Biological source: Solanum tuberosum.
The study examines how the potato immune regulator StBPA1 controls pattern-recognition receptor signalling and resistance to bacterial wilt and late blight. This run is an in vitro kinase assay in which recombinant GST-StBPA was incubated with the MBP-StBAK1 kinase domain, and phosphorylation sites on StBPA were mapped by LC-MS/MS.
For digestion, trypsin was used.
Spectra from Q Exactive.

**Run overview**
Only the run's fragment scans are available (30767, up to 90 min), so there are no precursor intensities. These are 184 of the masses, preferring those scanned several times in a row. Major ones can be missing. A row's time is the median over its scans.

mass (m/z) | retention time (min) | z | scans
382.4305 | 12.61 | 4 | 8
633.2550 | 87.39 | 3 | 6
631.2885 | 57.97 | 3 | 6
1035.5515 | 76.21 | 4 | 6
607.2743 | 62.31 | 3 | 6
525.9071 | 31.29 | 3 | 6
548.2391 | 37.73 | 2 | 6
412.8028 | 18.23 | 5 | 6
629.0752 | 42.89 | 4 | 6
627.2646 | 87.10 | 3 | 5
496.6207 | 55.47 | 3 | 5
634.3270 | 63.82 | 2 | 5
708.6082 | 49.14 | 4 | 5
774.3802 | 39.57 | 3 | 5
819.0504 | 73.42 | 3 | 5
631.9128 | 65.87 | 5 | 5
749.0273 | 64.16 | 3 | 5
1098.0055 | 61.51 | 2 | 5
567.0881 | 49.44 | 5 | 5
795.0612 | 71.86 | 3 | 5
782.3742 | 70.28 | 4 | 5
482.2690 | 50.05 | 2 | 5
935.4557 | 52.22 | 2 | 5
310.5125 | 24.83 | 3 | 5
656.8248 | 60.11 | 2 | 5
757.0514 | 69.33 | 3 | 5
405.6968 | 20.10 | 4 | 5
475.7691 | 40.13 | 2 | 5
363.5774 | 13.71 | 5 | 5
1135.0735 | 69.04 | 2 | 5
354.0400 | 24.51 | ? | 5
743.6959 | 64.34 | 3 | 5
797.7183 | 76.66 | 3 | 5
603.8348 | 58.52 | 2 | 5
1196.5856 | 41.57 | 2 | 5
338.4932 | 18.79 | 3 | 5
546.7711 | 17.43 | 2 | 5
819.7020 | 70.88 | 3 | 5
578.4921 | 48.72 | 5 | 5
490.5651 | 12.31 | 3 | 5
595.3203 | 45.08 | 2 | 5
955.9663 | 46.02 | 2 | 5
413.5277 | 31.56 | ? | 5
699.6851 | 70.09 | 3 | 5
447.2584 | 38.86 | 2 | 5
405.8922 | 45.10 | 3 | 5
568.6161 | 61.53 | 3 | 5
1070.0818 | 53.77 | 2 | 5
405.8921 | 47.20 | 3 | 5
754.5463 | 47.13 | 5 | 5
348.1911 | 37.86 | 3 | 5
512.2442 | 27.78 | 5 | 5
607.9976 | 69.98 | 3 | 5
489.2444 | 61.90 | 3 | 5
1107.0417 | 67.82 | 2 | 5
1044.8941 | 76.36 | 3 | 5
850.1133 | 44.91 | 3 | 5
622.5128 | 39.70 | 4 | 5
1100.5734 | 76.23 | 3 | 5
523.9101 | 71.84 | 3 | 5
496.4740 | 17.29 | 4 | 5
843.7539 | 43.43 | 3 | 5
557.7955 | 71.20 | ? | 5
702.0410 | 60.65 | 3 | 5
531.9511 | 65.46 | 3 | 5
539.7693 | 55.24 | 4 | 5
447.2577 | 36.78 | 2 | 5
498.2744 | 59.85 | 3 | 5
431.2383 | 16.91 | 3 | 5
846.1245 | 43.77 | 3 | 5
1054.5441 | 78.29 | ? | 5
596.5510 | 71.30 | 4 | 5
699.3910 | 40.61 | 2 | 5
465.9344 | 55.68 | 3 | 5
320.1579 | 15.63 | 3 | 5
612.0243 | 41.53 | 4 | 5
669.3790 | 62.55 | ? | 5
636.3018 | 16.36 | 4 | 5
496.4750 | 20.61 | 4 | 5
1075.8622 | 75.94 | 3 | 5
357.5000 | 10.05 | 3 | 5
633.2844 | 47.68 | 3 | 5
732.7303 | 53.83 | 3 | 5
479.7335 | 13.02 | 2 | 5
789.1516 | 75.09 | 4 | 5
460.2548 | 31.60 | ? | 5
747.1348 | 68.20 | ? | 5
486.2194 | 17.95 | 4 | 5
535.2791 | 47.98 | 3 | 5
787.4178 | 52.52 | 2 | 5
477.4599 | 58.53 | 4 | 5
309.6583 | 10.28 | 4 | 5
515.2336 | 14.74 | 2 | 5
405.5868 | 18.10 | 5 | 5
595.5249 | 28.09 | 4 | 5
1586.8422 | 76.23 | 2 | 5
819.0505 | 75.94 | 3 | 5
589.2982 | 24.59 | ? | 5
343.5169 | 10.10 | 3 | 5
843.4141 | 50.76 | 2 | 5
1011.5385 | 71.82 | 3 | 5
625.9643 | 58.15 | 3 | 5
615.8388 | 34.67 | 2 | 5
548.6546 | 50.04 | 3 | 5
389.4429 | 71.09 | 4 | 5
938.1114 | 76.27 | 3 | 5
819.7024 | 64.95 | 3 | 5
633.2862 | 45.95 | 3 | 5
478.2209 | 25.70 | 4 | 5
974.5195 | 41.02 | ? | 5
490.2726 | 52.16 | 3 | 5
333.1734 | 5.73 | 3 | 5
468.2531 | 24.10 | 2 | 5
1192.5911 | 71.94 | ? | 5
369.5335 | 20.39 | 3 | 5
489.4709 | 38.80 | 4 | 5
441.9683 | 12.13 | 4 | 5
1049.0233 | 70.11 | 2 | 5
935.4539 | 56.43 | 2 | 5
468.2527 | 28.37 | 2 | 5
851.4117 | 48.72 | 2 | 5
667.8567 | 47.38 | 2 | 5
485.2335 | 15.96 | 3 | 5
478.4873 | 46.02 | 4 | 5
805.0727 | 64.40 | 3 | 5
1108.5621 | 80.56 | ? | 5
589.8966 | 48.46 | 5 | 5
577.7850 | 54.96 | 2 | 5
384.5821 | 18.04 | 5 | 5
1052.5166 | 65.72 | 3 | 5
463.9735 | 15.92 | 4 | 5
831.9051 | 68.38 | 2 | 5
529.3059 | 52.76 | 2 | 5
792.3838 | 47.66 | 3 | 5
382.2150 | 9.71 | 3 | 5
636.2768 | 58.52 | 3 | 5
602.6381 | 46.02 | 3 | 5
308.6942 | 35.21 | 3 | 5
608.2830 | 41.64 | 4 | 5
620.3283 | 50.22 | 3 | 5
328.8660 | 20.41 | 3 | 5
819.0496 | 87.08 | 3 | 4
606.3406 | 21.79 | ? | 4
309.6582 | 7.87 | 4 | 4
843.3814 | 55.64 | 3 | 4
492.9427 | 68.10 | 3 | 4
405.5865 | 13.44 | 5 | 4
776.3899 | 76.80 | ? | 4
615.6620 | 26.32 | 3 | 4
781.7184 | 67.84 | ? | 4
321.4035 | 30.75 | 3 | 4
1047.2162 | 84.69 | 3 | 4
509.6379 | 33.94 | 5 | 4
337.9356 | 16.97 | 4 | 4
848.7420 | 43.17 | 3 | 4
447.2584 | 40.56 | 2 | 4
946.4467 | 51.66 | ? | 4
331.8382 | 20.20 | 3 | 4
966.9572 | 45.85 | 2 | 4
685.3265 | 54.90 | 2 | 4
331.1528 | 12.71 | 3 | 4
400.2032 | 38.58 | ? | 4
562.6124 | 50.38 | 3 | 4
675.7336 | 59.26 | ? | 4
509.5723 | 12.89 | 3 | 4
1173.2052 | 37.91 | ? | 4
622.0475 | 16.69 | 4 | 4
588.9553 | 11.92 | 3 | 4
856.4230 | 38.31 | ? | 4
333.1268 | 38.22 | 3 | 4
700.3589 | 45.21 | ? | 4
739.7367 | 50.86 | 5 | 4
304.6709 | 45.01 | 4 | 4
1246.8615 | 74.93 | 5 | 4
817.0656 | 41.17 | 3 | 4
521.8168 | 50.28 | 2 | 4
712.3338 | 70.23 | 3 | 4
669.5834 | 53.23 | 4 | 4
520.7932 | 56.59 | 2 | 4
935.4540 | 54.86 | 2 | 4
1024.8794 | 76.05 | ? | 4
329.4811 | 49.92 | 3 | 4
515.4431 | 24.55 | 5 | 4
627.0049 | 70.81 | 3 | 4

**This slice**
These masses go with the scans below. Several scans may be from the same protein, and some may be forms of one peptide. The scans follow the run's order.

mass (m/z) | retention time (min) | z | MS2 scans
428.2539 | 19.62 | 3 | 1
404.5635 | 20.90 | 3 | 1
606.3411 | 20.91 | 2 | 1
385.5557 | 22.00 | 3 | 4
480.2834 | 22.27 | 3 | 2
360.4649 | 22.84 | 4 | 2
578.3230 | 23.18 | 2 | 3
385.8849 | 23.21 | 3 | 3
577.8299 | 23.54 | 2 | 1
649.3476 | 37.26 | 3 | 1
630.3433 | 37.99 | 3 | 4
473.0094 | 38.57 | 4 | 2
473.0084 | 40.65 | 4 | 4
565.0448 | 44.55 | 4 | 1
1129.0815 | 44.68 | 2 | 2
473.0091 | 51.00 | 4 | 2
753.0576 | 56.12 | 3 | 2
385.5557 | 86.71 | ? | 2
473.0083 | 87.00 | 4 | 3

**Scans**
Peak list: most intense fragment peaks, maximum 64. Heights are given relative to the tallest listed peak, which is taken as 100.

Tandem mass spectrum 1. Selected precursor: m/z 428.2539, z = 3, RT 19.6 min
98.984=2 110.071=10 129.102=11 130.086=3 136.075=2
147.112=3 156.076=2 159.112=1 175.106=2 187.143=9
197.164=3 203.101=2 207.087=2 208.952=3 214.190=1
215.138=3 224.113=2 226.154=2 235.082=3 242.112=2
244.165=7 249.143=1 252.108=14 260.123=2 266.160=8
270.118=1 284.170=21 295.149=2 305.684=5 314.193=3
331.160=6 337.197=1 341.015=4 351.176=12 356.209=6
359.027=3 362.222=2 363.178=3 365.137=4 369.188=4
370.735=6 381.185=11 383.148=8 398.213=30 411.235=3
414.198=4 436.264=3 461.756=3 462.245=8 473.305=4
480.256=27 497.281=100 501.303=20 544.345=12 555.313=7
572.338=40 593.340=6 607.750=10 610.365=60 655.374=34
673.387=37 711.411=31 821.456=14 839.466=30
Ion assignments:
147.112,y1 +K
284.170,y2 +H
398.213,y3 +N
497.281,y4 +V
249.143,y4++
610.365,y5 +I
305.684,y5++
711.411,y6 +T
356.209,y6++
839.466,y8 +GA
501.303,b5
572.338,b6 +A
673.387,b7 +T
337.197,b7++
129.102,y1-H2O
130.086,y1-NH3
266.160,y2-H2O
381.185,y3-NH3
480.256,y4-NH3
593.340,y5-NH3
821.456,y8-H2O
411.235,y8-H2O++
461.756,y9-H2O++
462.245,y9-NH3++
555.313,b6-NH3
655.374,b7-H2O
214.190,a2
473.305,a5
544.345,a6
175.106,internal TT-CO
187.143,internal IT-CO
203.101,internal TT
215.138,internal IT
224.113,internal NH-CO
242.112,internal TTG-H2O
252.108,internal NH
260.123,internal TTG
331.160,internal TTGA
351.176,internal VNH
110.071,H immonium
Rank 1: KITTGATIVNHK (high)
Protein: Nucleic acid binding protein (LOC102601596, M1CKN2)

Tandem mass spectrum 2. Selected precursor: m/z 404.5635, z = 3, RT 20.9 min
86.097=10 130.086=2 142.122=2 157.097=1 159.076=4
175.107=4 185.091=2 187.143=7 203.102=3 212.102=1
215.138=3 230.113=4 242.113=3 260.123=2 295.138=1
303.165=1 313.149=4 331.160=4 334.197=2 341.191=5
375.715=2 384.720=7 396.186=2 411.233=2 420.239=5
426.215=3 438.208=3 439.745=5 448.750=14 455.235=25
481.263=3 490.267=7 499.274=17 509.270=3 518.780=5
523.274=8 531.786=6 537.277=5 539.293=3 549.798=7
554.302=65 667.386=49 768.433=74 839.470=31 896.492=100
Ion assignments:
341.191,y2 +H(cam)K
455.235,y3 +N
554.302,y4 +V
667.386,y5 +I
334.197,y5++
768.433,y6 +T
384.720,y6++
839.470,y7 +A
420.239,y7++
896.492,y8 +G
448.750,y8++
499.274,y9++ +T
549.798,y10++ +T
215.138,b2 +IT
130.086,y1-NH3
438.208,y3-NH3
537.277,y4-NH3
375.715,y6-H2O++
411.233,y7-H2O++
439.745,y8-H2O++
490.267,y9-H2O++
187.143,a2
159.076,internal TG
175.107,internal TT-CO
185.091,internal TT-H2O
203.102,internal TT
212.102,internal TGA-H2O
230.113,internal TGA
242.113,internal TTG-H2O
260.123,internal TTG
331.160,internal TTGA
86.097,L/I immonium
Rank 1: ITTGATIVNH(cam)K (medium)
Protein: Nucleic acid binding protein (LOC102601596, M1CKN2), if the peptide is right

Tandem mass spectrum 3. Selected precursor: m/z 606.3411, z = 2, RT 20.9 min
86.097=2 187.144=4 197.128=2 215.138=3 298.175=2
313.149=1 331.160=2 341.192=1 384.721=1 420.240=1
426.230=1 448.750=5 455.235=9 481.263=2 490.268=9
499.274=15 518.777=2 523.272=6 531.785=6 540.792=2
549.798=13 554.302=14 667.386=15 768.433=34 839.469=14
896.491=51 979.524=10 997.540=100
Ion assignments:
341.192,y2 +H(cam)K
455.235,y3 +N
554.302,y4 +V
667.386,y5 +I
768.433,y6 +T
384.721,y6++
839.469,y7 +A
420.240,y7++
896.491,y8 +G
448.750,y8++
997.540,y9 +T
499.274,y9++
549.798,y10++ +T
215.138,b2 +IT
979.524,y9-H2O
490.268,y9-H2O++
540.792,y10-H2O++
197.128,b2-H2O
298.175,b3-H2O
426.230,b5-H2O
187.144,a2
331.160,internal TTGA
86.097,L/I immonium
Rank 1: ITTGATIVNH(cam)K (medium) or ITTGATIVNHK(cam) (very low)
These differ only in where the modification sits.
Protein: Nucleic acid binding protein (LOC102601596, M1CKN2), if the peptide is right

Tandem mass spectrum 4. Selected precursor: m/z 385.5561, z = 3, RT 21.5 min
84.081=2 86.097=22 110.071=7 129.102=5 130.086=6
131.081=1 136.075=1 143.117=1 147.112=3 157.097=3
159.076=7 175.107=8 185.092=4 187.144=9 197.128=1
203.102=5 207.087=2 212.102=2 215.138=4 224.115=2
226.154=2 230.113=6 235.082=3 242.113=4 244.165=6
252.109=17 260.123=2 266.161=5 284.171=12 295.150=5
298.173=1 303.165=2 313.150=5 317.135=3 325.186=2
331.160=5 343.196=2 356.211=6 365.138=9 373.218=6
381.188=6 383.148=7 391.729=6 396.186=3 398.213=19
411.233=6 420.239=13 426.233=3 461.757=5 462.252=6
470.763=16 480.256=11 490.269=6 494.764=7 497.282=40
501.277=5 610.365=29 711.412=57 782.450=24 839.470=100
Relative to scan 1, the neutral mass is about 128.09 Da lighter. Shared peaks include that scan's y1, y2, y3, y4, y5, y6, y6++ and y8.
Ion assignments:
147.112,y1 +K
284.171,y2 +H
398.213,y3 +N
497.282,y4 +V
610.365,y5 +I
711.412,y6 +T
356.211,y6++
782.450,y7 +A
391.729,y7++
839.470,y8 +G
420.239,y8++
470.763,y9++ +T
215.138,b2 +IT
129.102,y1-H2O
130.086,y1-NH3
266.161,y2-H2O
381.188,y3-NH3
480.256,y4-NH3
411.233,y8-H2O++
461.757,y9-H2O++
462.252,y9-NH3++
197.128,b2-H2O
298.173,b3-H2O
426.233,b5-H2O
187.144,a2
131.081,internal TG-CO
159.076,internal TG
175.107,internal TT-CO
185.092,internal TT-H2O
203.102,internal TT
212.102,internal TGA-H2O
224.115,internal NH-CO
230.113,internal TGA
242.113,internal TTG-H2O
252.109,internal NH
260.123,internal TTG
331.160,internal TTGA
343.196,internal GATI
84.081,K-NH3 immonium
86.097,L/I immonium
110.071,H immonium
Rank 1: ITTGATIVNHK (high)
Protein: Nucleic acid binding protein (LOC102601596, M1CKN2)

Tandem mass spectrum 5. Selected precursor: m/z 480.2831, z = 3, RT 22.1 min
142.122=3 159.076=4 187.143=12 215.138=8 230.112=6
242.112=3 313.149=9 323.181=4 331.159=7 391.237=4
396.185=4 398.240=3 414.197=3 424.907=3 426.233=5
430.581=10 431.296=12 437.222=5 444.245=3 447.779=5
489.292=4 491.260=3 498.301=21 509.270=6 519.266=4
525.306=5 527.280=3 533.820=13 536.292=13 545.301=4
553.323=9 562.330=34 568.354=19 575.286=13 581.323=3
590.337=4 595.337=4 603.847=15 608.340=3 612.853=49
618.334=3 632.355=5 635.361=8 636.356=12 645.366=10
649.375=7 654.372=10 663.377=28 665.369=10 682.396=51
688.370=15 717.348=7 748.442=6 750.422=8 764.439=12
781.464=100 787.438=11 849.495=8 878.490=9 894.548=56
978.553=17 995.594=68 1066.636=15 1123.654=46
Relative to scan 4, the neutral mass is about 284.18 Da heavier. The peaks in common include scan 4's b2. Moved by the same mass: that scan's y1 to 431.296 (y3 here), y2 to 568.354 (y4 here), y3 to 682.396 (y5 here), y4 to 781.464 (y6 here), y5 to 894.548 (y7 here).
Ion assignments:
431.296,y3 +K(cam)VK
568.354,y4 +H
682.396,y5 +N
781.464,y6 +V
391.237,y6++
894.548,y7 +I
447.779,y7++
995.594,y8 +T
498.301,y8++
1066.636,y9 +A
533.820,y9++
1123.654,y10 +G
562.330,y10++
612.853,y11++ +T
663.377,y12++ +T
215.138,b2 +IT
444.245,b5 +TGA
665.369,y5-NH3
764.439,y6-NH3
489.292,y8-H2O++
525.306,y9-NH3++
553.323,y10-H2O++
603.847,y11-H2O++
654.372,y12-H2O++
426.233,b5-H2O
527.280,b6-H2O
187.143,a2
159.076,internal TG
230.112,internal TGA
323.181,internal HK(cam)
331.159,internal TTGA
437.222,internal NHK(cam)
536.292,internal VNHK(cam)
Rank 1: ITTGATIVNHK(cam)VK (medium) or ITTGATIVNHKVK(cam) (very low)
These differ only in where the modification sits.
Protein: Nucleic acid binding protein (LOC102601596, M1CKN2), if the peptide is right

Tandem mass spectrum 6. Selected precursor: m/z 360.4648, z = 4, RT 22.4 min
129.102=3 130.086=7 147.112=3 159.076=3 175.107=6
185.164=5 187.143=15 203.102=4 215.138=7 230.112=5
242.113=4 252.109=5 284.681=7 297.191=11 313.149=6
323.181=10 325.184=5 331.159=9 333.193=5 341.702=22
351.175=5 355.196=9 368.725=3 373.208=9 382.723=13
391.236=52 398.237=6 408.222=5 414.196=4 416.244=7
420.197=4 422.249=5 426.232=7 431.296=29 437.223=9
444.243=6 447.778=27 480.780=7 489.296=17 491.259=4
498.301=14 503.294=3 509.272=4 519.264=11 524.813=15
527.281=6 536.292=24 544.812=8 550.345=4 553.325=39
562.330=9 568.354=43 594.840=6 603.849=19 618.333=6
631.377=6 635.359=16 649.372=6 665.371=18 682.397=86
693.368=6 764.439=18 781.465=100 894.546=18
Compared with scan 4, the neutral mass is about 284.18 Da heavier. Recurring here: scan 4's b2 and y1. Moved by the same mass, divided by the ion's charge: that scan's y2 to 568.354 (y4 here), y3 to 682.397 (y5 here), y4 to 781.465 (y6 here), y5 to 894.546 (y7 here), y6++ to 498.301 (y8++ here).
Ion assignments:
147.112,y1 +K
431.296,y3 +K(cam)V
568.354,y4 +H
284.681,y4++
682.397,y5 +N
341.702,y5++
781.465,y6 +V
391.236,y6++
894.546,y7 +I
447.778,y7++
498.301,y8++ +T
562.330,y10++ +GA
215.138,b2 +IT
373.208,b4 +TG
444.243,b5 +A
129.102,y1-H2O
130.086,y1-NH3
550.345,y4-H2O
665.371,y5-NH3
333.193,y5-NH3++
764.439,y6-NH3
382.723,y6-NH3++
489.296,y8-H2O++
524.813,y9-H2O++
553.325,y10-H2O++
603.849,y11-H2O++
355.196,b4-H2O
426.232,b5-H2O
527.281,b6-H2O
187.143,a2
159.076,internal TG
175.107,internal TT-CO
203.102,internal TT
230.112,internal TGA
252.109,internal NH
323.181,internal HK(cam)
331.159,internal TTGA
351.175,internal VNH
422.249,internal HK(cam)V
437.223,internal NHK(cam)
536.292,internal VNHK(cam)
Rank 1: ITTGATIVNHK(cam)VK (medium)
Protein: Nucleic acid binding protein (LOC102601596, M1CKN2), if the peptide is right

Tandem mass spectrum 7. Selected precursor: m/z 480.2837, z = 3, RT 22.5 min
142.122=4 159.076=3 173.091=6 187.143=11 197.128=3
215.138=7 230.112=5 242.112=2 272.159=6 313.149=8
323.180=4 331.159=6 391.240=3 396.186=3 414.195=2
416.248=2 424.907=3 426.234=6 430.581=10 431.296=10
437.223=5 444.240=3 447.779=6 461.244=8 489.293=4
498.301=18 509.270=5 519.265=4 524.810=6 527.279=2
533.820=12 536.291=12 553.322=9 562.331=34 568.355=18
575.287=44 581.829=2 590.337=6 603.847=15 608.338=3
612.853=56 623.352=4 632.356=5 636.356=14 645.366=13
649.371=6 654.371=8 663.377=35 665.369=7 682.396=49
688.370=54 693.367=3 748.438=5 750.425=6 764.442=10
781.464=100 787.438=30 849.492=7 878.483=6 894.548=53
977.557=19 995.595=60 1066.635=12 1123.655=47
Relative to scan 4, the neutral mass is about 284.18 Da heavier. Recurring here: that scan's b2. Shifted by that mass: scan 4's y1 to 431.296 (y3 here), y2 to 568.355 (y4 here), y3 to 682.396 (y5 here), y4 to 781.464 (y6 here), y5 to 894.548 (y7 here).
Ion assignments:
431.296,y3 +K(cam)VK
568.355,y4 +H
682.396,y5 +N
781.464,y6 +V
391.240,y6++
894.548,y7 +I
447.779,y7++
995.595,y8 +T
498.301,y8++
1066.635,y9 +A
533.820,y9++
1123.655,y10 +G
562.331,y10++
612.853,y11++ +T
663.377,y12++ +T
215.138,b2 +IT
444.240,b5 +TGA
665.369,y5-NH3
764.442,y6-NH3
489.293,y8-H2O++
524.810,y9-H2O++
553.322,y10-H2O++
603.847,y11-H2O++
654.371,y12-H2O++
197.128,b2-H2O
426.234,b5-H2O
527.279,b6-H2O
187.143,a2
416.248,a5
159.076,internal TG
173.091,internal AT
230.112,internal TGA
323.180,internal HK(cam)
331.159,internal TTGA
437.223,internal NHK(cam)
536.291,internal VNHK(cam)
Rank 1: ITTGATIVNHK(cam)VK (medium) or ITTGATIVNHKVK(cam) (very low)
These differ only in where the modification sits.
Protein: Nucleic acid binding protein (LOC102601596, M1CKN2), if the peptide is right

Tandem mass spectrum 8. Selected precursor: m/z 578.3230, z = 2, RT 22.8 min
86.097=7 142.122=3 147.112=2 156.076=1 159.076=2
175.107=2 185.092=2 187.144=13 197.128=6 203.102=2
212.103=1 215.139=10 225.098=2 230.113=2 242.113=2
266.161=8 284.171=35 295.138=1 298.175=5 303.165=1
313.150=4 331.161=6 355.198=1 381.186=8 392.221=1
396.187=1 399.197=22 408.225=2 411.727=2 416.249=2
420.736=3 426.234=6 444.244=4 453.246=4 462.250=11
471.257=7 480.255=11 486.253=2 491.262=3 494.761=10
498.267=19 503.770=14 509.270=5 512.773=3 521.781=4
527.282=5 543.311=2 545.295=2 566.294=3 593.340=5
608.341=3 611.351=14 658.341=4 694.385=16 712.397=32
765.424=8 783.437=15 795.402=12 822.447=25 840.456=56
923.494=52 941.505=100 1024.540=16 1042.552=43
Relative to scan 4, the neutral mass is about 0.98 Da heavier. The peaks in common include scan 4's b2, y1 and y2. Moved by the same mass: that scan's y3 to 399.197, y4 to 498.267, y5 to 611.351, y6 to 712.397, y7 to 783.437.
Ion assignments:
147.112,y1 +K
284.171,y2 +H
399.197,y3 +N(deam)
498.267,y4 +V
611.351,y5 +I
712.397,y6 +T
783.437,y7 +A
392.221,y7++
840.456,y8 +G
420.736,y8++
941.505,y9 +T
471.257,y9++
1042.552,y10 +T
521.781,y10++
215.139,b2 +IT
444.244,b5 +TGA
545.295,b6 +T
266.161,y2-H2O
381.186,y3-H2O
480.255,y4-H2O
694.385,y6-H2O
765.424,y7-H2O
822.447,y8-H2O
411.727,y8-H2O++
923.494,y9-H2O
462.250,y9-H2O++
1024.540,y10-H2O
512.773,y10-H2O++
197.128,b2-H2O
298.175,b3-H2O
355.198,b4-H2O
426.234,b5-H2O
527.282,b6-H2O
187.144,a2
416.249,a5
159.076,internal TG
175.107,internal TT-CO
185.092,internal TT-H2O
203.102,internal TT
212.103,internal TGA-H2O
230.113,internal TGA
331.161,internal TTGA
86.097,L/I immonium
Rank 1: ITTGATIVN(deam)HK (high)
Protein: Nucleic acid binding protein (LOC102601596, M1CKN2)

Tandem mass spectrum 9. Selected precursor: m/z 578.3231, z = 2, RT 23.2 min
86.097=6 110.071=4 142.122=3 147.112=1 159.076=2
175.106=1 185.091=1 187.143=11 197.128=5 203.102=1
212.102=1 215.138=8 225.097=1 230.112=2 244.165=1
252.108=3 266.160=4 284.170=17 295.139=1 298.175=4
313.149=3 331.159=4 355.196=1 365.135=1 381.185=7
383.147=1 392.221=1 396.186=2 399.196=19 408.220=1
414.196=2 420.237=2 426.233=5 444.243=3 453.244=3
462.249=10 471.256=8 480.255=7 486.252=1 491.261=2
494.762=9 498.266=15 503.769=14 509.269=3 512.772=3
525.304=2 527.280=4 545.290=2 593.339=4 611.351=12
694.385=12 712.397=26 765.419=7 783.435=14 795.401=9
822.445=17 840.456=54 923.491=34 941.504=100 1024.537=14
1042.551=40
Same precursor as scan 8 and at about the same time. Recurring here: that scan's y5, y6, y7, y7++, y8, y9, y9++ and y10.
Ion assignments:
147.112,y1 +K
284.170,y2 +H
399.196,y3 +N(deam)
498.266,y4 +V
611.351,y5 +I
712.397,y6 +T
783.435,y7 +A
392.221,y7++
840.456,y8 +G
941.504,y9 +T
471.256,y9++
1042.551,y10 +T
215.138,b2 +IT
444.243,b5 +TGA
545.290,b6 +T
266.160,y2-H2O
381.185,y3-H2O
480.255,y4-H2O
694.385,y6-H2O
765.419,y7-H2O
822.445,y8-H2O
923.491,y9-H2O
462.249,y9-H2O++
1024.537,y10-H2O
512.772,y10-H2O++
197.128,b2-H2O
298.175,b3-H2O
355.196,b4-H2O
426.233,b5-H2O
527.280,b6-H2O
187.143,a2
159.076,internal TG
175.106,internal TT-CO
185.091,internal TT-H2O
203.102,internal TT
212.102,internal TGA-H2O
230.112,internal TGA
331.159,internal TTGA
86.097,L/I immonium
110.071,H immonium
Rank 1: ITTGATIVN(deam)HK (high)
Protein: Nucleic acid binding protein (LOC102601596, M1CKN2)

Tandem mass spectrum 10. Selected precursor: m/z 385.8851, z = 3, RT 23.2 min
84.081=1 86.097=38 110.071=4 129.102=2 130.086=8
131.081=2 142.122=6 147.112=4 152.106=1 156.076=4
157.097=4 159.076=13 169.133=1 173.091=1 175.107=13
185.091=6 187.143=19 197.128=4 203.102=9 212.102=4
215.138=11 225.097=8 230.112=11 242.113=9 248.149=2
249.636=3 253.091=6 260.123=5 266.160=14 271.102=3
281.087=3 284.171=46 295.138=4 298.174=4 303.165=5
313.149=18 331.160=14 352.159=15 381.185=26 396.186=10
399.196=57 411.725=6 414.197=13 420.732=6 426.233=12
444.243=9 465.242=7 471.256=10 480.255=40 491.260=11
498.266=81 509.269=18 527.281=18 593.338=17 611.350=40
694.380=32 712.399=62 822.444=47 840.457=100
Same neutral mass as scan 9, at another charge and at about the same time. Recurring here: scan 9's y1, y2, y3, y4, y5, y6, y8 and y9++.
Ion assignments:
147.112,y1 +K
284.171,y2 +H
399.196,y3 +N(deam)
498.266,y4 +V
249.636,y4++
611.350,y5 +I
712.399,y6 +T
840.457,y8 +GA
420.732,y8++
471.256,y9++ +T
215.138,b2 +IT
444.243,b5 +TGA
129.102,y1-H2O
130.086,y1-NH3
266.160,y2-H2O
381.185,y3-H2O
480.255,y4-H2O
694.380,y6-H2O
822.444,y8-H2O
411.725,y8-H2O++
197.128,b2-H2O
298.174,b3-H2O
426.233,b5-H2O
527.281,b6-H2O
187.143,a2
131.081,internal TG-CO
159.076,internal TG
173.091,internal AT
175.107,internal TT-CO
185.091,internal TT-H2O
203.102,internal TT
212.102,internal TGA-H2O
225.097,internal N(deam)H-CO
230.112,internal TGA
242.113,internal TTG-H2O
253.091,internal N(deam)H
260.123,internal TTG
331.160,internal TTGA
352.159,internal VN(deam)H
465.242,internal IVN(deam)H
84.081,K-NH3 immonium
86.097,L/I immonium
110.071,H immonium
Rank 1: ITTGATIVN(deam)HK (high)
Protein: Nucleic acid binding protein (LOC102601596, M1CKN2)

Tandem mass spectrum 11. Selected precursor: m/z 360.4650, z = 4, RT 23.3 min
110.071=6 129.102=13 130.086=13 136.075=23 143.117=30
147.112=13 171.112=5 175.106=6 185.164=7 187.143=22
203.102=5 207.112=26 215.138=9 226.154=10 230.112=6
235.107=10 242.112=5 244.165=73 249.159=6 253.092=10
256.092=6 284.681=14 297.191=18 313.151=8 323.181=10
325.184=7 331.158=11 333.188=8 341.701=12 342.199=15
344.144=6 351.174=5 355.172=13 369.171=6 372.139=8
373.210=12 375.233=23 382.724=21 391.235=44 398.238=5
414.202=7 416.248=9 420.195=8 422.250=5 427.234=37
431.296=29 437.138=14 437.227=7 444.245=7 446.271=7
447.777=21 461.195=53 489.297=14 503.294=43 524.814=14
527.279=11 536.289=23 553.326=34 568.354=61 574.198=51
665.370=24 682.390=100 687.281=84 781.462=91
Against scan 4, the neutral mass is about 284.18 Da heavier. Shared peaks include scan 4's b2 and y1. Shifted by that mass: scan 4's y2 to 568.354 (y4 here), y3 to 682.390 (y5 here), y4 to 781.462 (y6 here).
Ion assignments:
147.112,y1 +K
431.296,y3 +K(cam)V
568.354,y4 +H
284.681,y4++
682.390,y5 +N
341.701,y5++
781.462,y6 +V
391.235,y6++
447.777,y7++ +I
215.138,b2 +IT
373.210,b4 +TG
444.245,b5 +A
129.102,y1-H2O
130.086,y1-NH3
665.370,y5-NH3
333.188,y5-NH3++
382.724,y6-NH3++
489.297,y8-H2O++
524.814,y9-H2O++
553.326,y10-H2O++
527.279,b6-H2O
187.143,a2
416.248,a5
175.106,internal TT-CO
203.102,internal TT
230.112,internal TGA
323.181,internal HK(cam)
331.158,internal TTGA
351.174,internal VNH
422.250,internal HK(cam)V
437.227,internal NHK(cam)
536.289,internal VNHK(cam)
110.071,H immonium
Rank 1: ITTGATIVNHK(cam)VK (medium)
Protein: Nucleic acid binding protein (LOC102601596, M1CKN2), if the peptide is right

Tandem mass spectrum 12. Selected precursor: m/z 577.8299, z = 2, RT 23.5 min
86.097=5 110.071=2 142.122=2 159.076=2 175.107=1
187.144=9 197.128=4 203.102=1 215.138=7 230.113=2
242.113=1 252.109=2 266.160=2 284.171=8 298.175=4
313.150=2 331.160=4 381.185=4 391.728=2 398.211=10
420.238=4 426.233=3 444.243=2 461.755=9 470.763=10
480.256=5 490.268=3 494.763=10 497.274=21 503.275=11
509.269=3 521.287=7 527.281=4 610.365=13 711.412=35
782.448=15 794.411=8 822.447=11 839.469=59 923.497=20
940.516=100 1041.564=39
The same neutral mass as scan 4, in a different charge state, but 2 min later. Shared peaks include scan 4's y3, y5, y6, y7, y7++, y8, y8++ and y9++.
Ion assignments:
284.171,y2 +HK
398.211,y3 +N
610.365,y5 +IV
711.412,y6 +T
782.448,y7 +A
391.728,y7++
839.469,y8 +G
420.238,y8++
940.516,y9 +T
470.763,y9++
1041.564,y10 +T
521.287,y10++
215.138,b2 +IT
444.243,b5 +TGA
266.160,y2-H2O
381.185,y3-NH3
480.256,y4-NH3
822.447,y8-NH3
923.497,y9-NH3
461.755,y9-H2O++
197.128,b2-H2O
298.175,b3-H2O
426.233,b5-H2O
527.281,b6-H2O
187.144,a2
159.076,internal TG
175.107,internal TT-CO
203.102,internal TT
230.113,internal TGA
252.109,internal NH
331.160,internal TTGA
86.097,L/I immonium
110.071,H immonium
Rank 1: ITTGATIVNHK (high)
Protein: Nucleic acid binding protein (LOC102601596, M1CKN2)

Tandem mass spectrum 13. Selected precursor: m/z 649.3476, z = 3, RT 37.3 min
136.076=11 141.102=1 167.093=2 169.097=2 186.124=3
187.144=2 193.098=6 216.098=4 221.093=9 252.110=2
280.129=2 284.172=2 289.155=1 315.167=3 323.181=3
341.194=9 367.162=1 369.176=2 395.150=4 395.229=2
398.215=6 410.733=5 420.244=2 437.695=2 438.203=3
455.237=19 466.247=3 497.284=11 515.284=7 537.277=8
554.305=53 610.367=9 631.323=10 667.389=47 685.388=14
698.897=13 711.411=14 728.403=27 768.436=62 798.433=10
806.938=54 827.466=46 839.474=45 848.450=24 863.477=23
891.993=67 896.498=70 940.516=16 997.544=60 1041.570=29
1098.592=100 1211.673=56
Relative to scan 1, the neutral mass is about 663.28 Da heavier. Shared peaks include that scan's y2, y3, y4, y5, y6 and y8.
Ion assignments:
284.172,y2 +HK
398.215,y3 +N
497.284,y4 +V
610.367,y5 +I
711.411,y6 +T
839.474,y8 +GA
420.244,y8++
940.516,y9 +T
1041.570,y10 +T
698.897,y12++ +K(glut)I
806.938,y14++ +SE
863.477,y15++ +L
891.993,y16++ +G
221.093,b2 +YG
193.098,a2
136.076,Y immonium
Rank 1: YGLSEK(glut)ITTGATIVNHK (fairly high)
Protein: Nucleic acid binding protein (LOC102601596, M1CKN2)

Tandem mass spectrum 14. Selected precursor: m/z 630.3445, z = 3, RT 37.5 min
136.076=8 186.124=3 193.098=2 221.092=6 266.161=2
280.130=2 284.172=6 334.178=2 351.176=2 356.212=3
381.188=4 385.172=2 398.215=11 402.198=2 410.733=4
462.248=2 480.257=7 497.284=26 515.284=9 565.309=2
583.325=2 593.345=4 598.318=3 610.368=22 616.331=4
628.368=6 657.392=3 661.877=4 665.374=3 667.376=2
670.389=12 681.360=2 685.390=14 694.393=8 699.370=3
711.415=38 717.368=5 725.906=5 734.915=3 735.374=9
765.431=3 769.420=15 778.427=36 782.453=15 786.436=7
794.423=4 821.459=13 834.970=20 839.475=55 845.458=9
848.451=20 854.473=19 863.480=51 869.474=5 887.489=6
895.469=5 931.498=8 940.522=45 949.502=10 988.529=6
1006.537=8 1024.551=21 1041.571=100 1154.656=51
Against scan 13, the neutral mass is about 57.01 Da lighter. Recurring here: that scan's y2, y3, y4, y5, y6, y8, y9 and y10. Shifted by that mass, divided by the ion's charge: that scan's y12++ to 670.389, y14++ to 778.427, y15++ to 834.970, y16++ to 863.480.
Ion assignments:
284.172,y2 +HK
398.215,y3 +N
497.284,y4 +V
610.368,y5 +I
711.415,y6 +T
356.212,y6++
782.453,y7 +A
839.475,y8 +G
940.522,y9 +T
1041.571,y10 +T
1154.656,y11 +I
670.389,y12++ +K(cam)
734.915,y13++ +E
778.427,y14++ +S
834.970,y15++ +L
863.480,y16++ +G
221.092,b2 +YG
334.178,b3 +L
735.374,b6 +SEK(cam)
848.451,b7 +I
949.502,b8 +T
266.161,y2-H2O
381.188,y3-NH3
480.257,y4-NH3
593.345,y5-NH3
694.393,y6-NH3
765.431,y7-NH3
821.459,y8-H2O
462.248,y9-NH3++
1024.551,y10-NH3
661.877,y12-NH3++
725.906,y13-H2O++
769.420,y14-H2O++
854.473,y16-H2O++
931.498,b8-H2O
794.423,b15-H2O++
193.098,a2
351.176,internal VNH
402.198,internal SEK(cam)
515.284,internal LSEK(cam)
136.076,Y immonium
Rank 1: YGLSEK(cam)ITTGATIVNHK (fairly high)
Protein: Nucleic acid binding protein (LOC102601596, M1CKN2)

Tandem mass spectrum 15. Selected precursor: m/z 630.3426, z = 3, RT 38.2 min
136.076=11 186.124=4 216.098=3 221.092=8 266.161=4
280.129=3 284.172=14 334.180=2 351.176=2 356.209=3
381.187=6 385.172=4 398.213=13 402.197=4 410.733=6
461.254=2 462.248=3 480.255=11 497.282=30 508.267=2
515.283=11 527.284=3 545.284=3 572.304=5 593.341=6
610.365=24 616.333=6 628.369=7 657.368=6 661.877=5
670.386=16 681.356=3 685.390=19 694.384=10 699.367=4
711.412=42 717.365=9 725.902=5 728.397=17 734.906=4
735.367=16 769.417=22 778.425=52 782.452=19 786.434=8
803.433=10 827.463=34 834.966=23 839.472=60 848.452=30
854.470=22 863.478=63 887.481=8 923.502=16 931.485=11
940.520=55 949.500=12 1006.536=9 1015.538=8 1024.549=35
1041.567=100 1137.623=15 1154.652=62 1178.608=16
Same precursor as scan 14. Recurring here: scan 14's y9, y10, y11, y12++, y13++, y14++, y15++ and y16++.
Ion assignments:
284.172,y2 +HK
398.213,y3 +N
497.282,y4 +V
610.365,y5 +I
711.412,y6 +T
356.209,y6++
782.452,y7 +A
839.472,y8 +G
940.520,y9 +T
1041.567,y10 +T
1154.652,y11 +I
670.386,y12++ +K(cam)
734.906,y13++ +E
778.425,y14++ +S
834.966,y15++ +L
863.478,y16++ +G
221.092,b2 +YG
334.180,b3 +L
735.367,b6 +SEK(cam)
848.452,b7 +I
949.500,b8 +T
1178.608,b11 +TGA
803.433,b15++
266.161,y2-H2O
381.187,y3-NH3
480.255,y4-NH3
593.341,y5-NH3
694.384,y6-NH3
923.502,y9-NH3
462.248,y9-NH3++
1024.549,y10-NH3
1137.623,y11-NH3
661.877,y12-NH3++
725.902,y13-H2O++
769.417,y14-H2O++
854.470,y16-H2O++
931.485,b8-H2O
545.284,b10-H2O++
351.176,internal VNH
402.197,internal SEK(cam)
515.283,internal LSEK(cam)
136.076,Y immonium
Rank 1: YGLSEK(cam)ITTGATIVNHK (fairly high)
Protein: Nucleic acid binding protein (LOC102601596, M1CKN2)

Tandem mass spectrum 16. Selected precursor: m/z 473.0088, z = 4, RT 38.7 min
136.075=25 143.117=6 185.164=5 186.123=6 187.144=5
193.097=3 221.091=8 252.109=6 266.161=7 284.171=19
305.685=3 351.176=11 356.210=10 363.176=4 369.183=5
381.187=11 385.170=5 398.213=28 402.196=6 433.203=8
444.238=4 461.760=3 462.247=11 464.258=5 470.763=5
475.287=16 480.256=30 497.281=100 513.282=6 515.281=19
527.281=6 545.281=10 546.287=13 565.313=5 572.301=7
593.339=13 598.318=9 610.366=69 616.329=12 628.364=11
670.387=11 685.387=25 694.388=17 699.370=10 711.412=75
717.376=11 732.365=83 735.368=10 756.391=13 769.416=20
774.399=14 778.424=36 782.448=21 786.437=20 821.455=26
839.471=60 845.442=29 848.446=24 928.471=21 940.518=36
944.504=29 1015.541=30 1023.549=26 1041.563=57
Same neutral mass as scan 15, in a different charge state. The peaks in common include that scan's y6, y6++, y7, y8, y9, y10, y12++ and y14++.
Ion assignments:
284.171,y2 +HK
398.213,y3 +N
497.281,y4 +V
610.366,y5 +I
305.685,y5++
711.412,y6 +T
356.210,y6++
782.448,y7 +A
839.471,y8 +G
940.518,y9 +T
470.763,y9++
1041.563,y10 +T
670.387,y12++ +K(cam)I
778.424,y14++ +SE
221.091,b2 +YG
735.368,b6
848.446,b7 +I
266.161,y2-H2O
381.187,y3-NH3
480.256,y4-NH3
593.339,y5-NH3
694.388,y6-NH3
821.455,y8-H2O
461.760,y9-H2O++
462.247,y9-NH3++
1023.549,y10-H2O
769.416,y14-H2O++
545.281,b10-H2O++
193.097,a2
252.109,internal NH
351.176,internal VNH
402.196,internal SEK(cam)
464.258,internal IVNH
515.281,internal LSEK(cam)
136.075,Y immonium
Rank 1: YGLSEK(cam)ITTGATIVNHK (fairly high)
Protein: Nucleic acid binding protein (LOC102601596, M1CKN2)

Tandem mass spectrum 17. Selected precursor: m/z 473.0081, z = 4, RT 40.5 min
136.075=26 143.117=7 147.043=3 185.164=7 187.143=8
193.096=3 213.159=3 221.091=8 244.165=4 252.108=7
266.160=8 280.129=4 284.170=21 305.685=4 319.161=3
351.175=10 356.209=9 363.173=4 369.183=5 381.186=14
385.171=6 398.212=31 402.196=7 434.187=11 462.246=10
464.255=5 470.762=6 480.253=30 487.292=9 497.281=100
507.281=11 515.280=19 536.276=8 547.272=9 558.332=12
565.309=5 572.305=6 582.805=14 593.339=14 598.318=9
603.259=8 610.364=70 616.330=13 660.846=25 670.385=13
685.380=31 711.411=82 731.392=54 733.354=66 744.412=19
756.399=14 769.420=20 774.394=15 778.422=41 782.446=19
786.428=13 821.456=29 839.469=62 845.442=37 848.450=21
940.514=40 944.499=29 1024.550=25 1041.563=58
The same neutral mass as scan 15, in a different charge state, but 2 min later. Shared peaks include that scan's y6, y6++, y7, y8, y9, y10, y12++ and y14++.
Ion assignments:
284.170,y2 +HK
398.212,y3 +N
497.281,y4 +V
610.364,y5 +I
305.685,y5++
711.411,y6 +T
356.209,y6++
782.446,y7 +A
839.469,y8 +G
940.514,y9 +T
470.762,y9++
1041.563,y10 +T
670.385,y12++ +K(cam)I
778.422,y14++ +SE
221.091,b2 +YG
848.450,b7
266.160,y2-H2O
381.186,y3-NH3
480.253,y4-NH3
593.339,y5-NH3
821.456,y8-H2O
462.246,y9-NH3++
769.420,y14-H2O++
193.096,a2
185.164,internal IV-CO
213.159,internal IV
252.108,internal NH
351.175,internal VNH
402.196,internal SEK(cam)
515.280,internal LSEK(cam)
136.075,Y immonium
Rank 1: YGLSEK(cam)ITTGATIVNHK (medium)
Protein: Nucleic acid binding protein (LOC102601596, M1CKN2), if the peptide is right

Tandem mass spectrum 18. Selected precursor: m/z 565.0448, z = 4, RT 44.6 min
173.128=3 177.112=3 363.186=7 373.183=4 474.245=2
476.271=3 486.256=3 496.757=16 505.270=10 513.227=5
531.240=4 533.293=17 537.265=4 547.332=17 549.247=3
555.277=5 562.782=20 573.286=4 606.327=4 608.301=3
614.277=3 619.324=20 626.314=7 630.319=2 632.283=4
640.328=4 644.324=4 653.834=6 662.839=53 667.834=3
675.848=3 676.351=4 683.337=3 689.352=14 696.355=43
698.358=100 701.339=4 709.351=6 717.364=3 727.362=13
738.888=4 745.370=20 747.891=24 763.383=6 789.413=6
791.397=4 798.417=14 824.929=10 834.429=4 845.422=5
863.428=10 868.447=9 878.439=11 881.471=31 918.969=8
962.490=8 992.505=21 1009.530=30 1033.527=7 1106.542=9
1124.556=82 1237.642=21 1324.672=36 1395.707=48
Ion assignments:
363.186,y3 +SEK
476.271,y4 +L
533.293,y5 +G
696.355,y6 +Y
881.471,y7 +K(cam)
1009.530,y8 +Q
505.270,y8++
1124.556,y9 +D
562.782,y9++
1237.642,y10 +L
619.324,y10++
1324.672,y11 +S
662.839,y11++
1395.707,y12 +A
698.358,y12++
747.891,y13++ +V
798.417,y14++ +T
763.383,b8
992.505,y8-NH3
496.757,y8-NH3++
1106.542,y9-H2O
653.834,y11-H2O++
689.352,y12-H2O++
738.888,y13-H2O++
789.413,y14-H2O++
824.929,y15-H2O++
868.447,y16-H2O++
918.969,y17-H2O++
486.256,b5-H2O
573.286,b6-H2O
644.324,b7-H2O
745.370,b8-H2O
Rank 1: ITSTTSATVASLDQK(cam)YGLSEK (fairly high)
Protein: Nucleic acid binding protein (LOC102601596, M1CKN2)

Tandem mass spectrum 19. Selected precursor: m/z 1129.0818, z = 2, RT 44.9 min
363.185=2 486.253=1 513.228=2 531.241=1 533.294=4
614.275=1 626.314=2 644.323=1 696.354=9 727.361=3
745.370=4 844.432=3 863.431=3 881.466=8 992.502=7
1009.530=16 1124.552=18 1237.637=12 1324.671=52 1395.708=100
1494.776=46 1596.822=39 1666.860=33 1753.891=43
Same neutral mass as scan 18, at another charge and at about the same time. Recurring here: scan 18's y5, y6, y7, y8, y9, y10, y11 and y12.
Ion assignments:
363.185,y3 +SEK
533.294,y5 +GL
696.354,y6 +Y
881.466,y7 +K(cam)
1009.530,y8 +Q
1124.552,y9 +D
1237.637,y10 +L
1324.671,y11 +S
1395.708,y12 +A
1494.776,y13 +V
1666.860,y15 +AT
1753.891,y16 +S
992.502,y8-NH3
486.253,b5-H2O
644.323,b7-H2O
745.370,b8-H2O
844.432,b9-H2O
Rank 1: ITSTTSATVASLDQK(cam)YGLSEK (fairly high)
Protein: Nucleic acid binding protein (LOC102601596, M1CKN2)

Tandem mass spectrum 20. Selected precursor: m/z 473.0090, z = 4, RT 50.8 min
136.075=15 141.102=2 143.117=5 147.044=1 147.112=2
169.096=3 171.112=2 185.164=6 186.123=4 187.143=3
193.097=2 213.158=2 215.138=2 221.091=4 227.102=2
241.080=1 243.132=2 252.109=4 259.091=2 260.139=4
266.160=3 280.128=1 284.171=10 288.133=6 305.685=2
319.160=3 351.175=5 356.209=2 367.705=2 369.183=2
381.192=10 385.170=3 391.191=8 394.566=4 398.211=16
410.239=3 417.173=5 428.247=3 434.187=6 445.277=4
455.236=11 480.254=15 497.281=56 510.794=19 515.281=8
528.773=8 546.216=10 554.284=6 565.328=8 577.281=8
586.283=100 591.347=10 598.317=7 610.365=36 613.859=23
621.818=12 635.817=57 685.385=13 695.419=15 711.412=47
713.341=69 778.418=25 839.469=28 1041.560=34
The same precursor as scan 16, but 12 min later. The peaks in common include that scan's y4, y5, y5++, y6, y6++, y8, y10 and y14++.
Ion assignments:
147.112,y1 +K
284.171,y2 +H
398.211,y3 +N
497.281,y4 +V
610.365,y5 +I
305.685,y5++
711.412,y6 +T
356.209,y6++
839.469,y8 +GA
1041.560,y10 +TT
778.418,y14++
221.091,b2 +YG
554.284,b10++
266.160,y2-H2O
480.254,y4-NH3
193.097,a2
351.175,internal VNH
410.239,internal EK(cam)I-H2O
428.247,internal EK(cam)I
515.281,internal LSEK(cam)
136.075,Y immonium
Rank 1: YGLSEK(cam)ITTGATIVNHK (low) or YGLSE(cam)KITTGATIVNHK (very low)
These differ only in where the modification sits.
Protein: Nucleic acid binding protein (LOC102601596, M1CKN2), if the peptide is right

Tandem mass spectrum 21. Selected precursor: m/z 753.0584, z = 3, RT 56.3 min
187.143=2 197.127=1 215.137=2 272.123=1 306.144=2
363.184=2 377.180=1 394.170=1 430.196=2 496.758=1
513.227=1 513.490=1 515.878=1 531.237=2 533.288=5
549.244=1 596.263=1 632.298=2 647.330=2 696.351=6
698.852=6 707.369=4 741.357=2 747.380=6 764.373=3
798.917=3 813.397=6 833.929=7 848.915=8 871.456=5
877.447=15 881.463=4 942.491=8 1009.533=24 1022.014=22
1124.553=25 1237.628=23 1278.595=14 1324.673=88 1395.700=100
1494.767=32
The same neutral mass as scan 18, in a different charge state, but 12 min later. Shared peaks include scan 18's y5, y6, y7, y8, y9, y10, y11 and y12.
Ion assignments:
363.184,y3 +SEK
533.288,y5 +GL
696.351,y6 +Y
881.463,y7 +K(cam)
1009.533,y8 +Q
1124.553,y9 +D
1237.628,y10 +L
1324.673,y11 +S
1395.700,y12 +A
1494.767,y13 +V
833.929,y15++ +AT
877.447,y16++ +S
1022.014,y19++ +STT
215.137,b2 +IT
496.758,y8-NH3++
197.127,b2-H2O
187.143,a2
747.380,precursor-NH3+++
Rank 1: ITSTTSATVASLDQK(cam)YGLSEK (fairly high)
Protein: Nucleic acid binding protein (LOC102601596, M1CKN2)

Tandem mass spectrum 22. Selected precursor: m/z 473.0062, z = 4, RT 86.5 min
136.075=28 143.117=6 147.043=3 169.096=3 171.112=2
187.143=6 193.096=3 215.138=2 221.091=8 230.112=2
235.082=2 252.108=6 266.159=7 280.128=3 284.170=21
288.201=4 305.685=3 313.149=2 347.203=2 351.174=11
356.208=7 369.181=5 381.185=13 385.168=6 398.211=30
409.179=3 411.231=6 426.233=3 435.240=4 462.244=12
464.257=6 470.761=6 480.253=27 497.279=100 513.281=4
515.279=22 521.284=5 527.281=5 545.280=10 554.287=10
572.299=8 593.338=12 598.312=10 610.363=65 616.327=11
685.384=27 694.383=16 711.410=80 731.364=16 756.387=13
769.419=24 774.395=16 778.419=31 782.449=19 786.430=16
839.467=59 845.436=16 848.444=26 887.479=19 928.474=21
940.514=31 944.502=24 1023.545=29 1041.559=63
Ion assignments:
284.170,y2 +HK
398.211,y3 +N
497.279,y4 +V
610.363,y5 +I
305.685,y5++
711.410,y6 +T
356.208,y6++
782.449,y7 +A
839.467,y8 +G
940.514,y9 +T
470.761,y9++
1041.559,y10 +T
521.284,y10++
778.419,y14++
221.091,b2 +YG
848.444,b7
554.287,b10++ +TTG
266.159,y2-H2O
381.185,y3-NH3
480.253,y4-NH3
593.338,y5-NH3
694.383,y6-NH3
347.203,y6-H2O++
411.231,y8-H2O++
462.244,y9-NH3++
1023.545,y10-H2O
769.419,y14-H2O++
545.280,b10-H2O++
193.096,a2
143.117,internal GL-CO
171.112,internal GL
187.143,internal IT-CO
215.138,internal IT
230.112,internal TGA
252.108,internal NH
351.174,internal VNH
464.257,internal IVNH
515.279,internal LSEK(cam)
136.075,Y immonium
Rank 1: YGLSEK(cam)ITTGATIVNHK (very low) or YGLSE(cam)KITTGATIVNHK (very low)
These differ only in where the modification sits.
Protein: Nucleic acid binding protein (LOC102601596, M1CKN2), if the peptide is right

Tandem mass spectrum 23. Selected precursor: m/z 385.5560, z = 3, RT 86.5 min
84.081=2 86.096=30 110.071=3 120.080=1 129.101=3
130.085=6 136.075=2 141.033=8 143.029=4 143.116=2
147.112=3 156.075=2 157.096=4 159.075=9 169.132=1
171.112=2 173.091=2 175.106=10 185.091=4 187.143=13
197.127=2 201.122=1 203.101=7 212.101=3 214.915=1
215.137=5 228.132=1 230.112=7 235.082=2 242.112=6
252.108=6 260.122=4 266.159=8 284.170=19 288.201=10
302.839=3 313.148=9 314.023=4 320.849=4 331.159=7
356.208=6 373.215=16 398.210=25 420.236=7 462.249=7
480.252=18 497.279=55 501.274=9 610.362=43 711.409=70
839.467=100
Same precursor as scan 4, but 65 min later. The peaks in common include that scan's y2, y3, y4, y5, y6, y6++, y8 and y8++.
Ion assignments:
147.112,y1 +K
284.170,y2 +H
398.210,y3 +N
497.279,y4 +V
610.362,y5 +I
711.409,y6 +T
356.208,y6++
839.467,y8 +GA
420.236,y8++
215.137,b2 +IT
129.101,y1-H2O
130.085,y1-NH3
266.159,y2-H2O
480.252,y4-NH3
462.249,y9-NH3++
197.127,b2-H2O
187.143,a2
159.075,internal TG
173.091,internal AT
175.106,internal TT-CO
185.091,internal TT-H2O
203.101,internal TT
212.101,internal TGA-H2O
230.112,internal TGA
242.112,internal TTG-H2O
252.108,internal NH
260.122,internal TTG
331.159,internal TTGA
84.081,K-NH3 immonium
86.096,L/I immonium
110.071,H immonium
Rank 1: ITTGATIVNHK (high)
Protein: Nucleic acid binding protein (LOC102601596, M1CKN2)

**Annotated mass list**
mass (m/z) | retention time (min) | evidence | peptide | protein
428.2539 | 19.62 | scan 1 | KITTGATIVNHK | Nucleic acid binding protein (M1CKN2)
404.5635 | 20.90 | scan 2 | ITTGATIVNH(cam)K (uncertain) | Nucleic acid binding protein (M1CKN2), if the peptide is right
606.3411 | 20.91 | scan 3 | ITTGATIVNH(cam)K (uncertain) | Nucleic acid binding protein (M1CKN2), if the peptide is right
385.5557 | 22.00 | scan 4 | ITTGATIVNHK | Nucleic acid binding protein (M1CKN2)
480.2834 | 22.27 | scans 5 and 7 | ITTGATIVNHK(cam)VK (uncertain) | Nucleic acid binding protein (M1CKN2), if the peptide is right
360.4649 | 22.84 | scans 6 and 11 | ITTGATIVNHK(cam)VK (uncertain) | Nucleic acid binding protein (M1CKN2), if the peptide is right
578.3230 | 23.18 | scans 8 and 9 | ITTGATIVN(deam)HK | Nucleic acid binding protein (M1CKN2)
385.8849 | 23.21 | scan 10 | ITTGATIVN(deam)HK | Nucleic acid binding protein (M1CKN2)
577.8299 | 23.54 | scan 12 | ITTGATIVNHK | Nucleic acid binding protein (M1CKN2)
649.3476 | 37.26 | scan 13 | YGLSEK(glut)ITTGATIVNHK | Nucleic acid binding protein (M1CKN2)
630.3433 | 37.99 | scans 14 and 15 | YGLSEK(cam)ITTGATIVNHK | Nucleic acid binding protein (M1CKN2)
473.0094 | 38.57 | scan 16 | YGLSEK(cam)ITTGATIVNHK | Nucleic acid binding protein (M1CKN2)
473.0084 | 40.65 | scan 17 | YGLSEK(cam)ITTGATIVNHK (uncertain) | Nucleic acid binding protein (M1CKN2), if the peptide is right
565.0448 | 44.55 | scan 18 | ITSTTSATVASLDQK(cam)YGLSEK | Nucleic acid binding protein (M1CKN2)
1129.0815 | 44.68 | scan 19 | ITSTTSATVASLDQK(cam)YGLSEK | Nucleic acid binding protein (M1CKN2)
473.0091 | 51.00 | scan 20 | YGLSEK(cam)ITTGATIVNHK (uncertain) | Nucleic acid binding protein (M1CKN2), if the peptide is right
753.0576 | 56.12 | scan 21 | ITSTTSATVASLDQK(cam)YGLSEK | Nucleic acid binding protein (M1CKN2)
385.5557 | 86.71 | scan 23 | ITTGATIVNHK | Nucleic acid binding protein (M1CKN2)
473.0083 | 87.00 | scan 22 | YGLSEK(cam)ITTGATIVNHK (only a guess) | Nucleic acid binding protein (M1CKN2), if the peptide is right

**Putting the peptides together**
- Scans 1, 4, 8, 9, 10, 12, 13, 14, 15, 16, 18, 19, 21 and 23: 4 peptides of Nucleic acid binding protein (LOC102601596, M1CKN2). These scans cover residues 138-169 of its 340 residues. Scans 2, 3, 5, 6, 7, 11, 17, 20 and 22 may belong here too.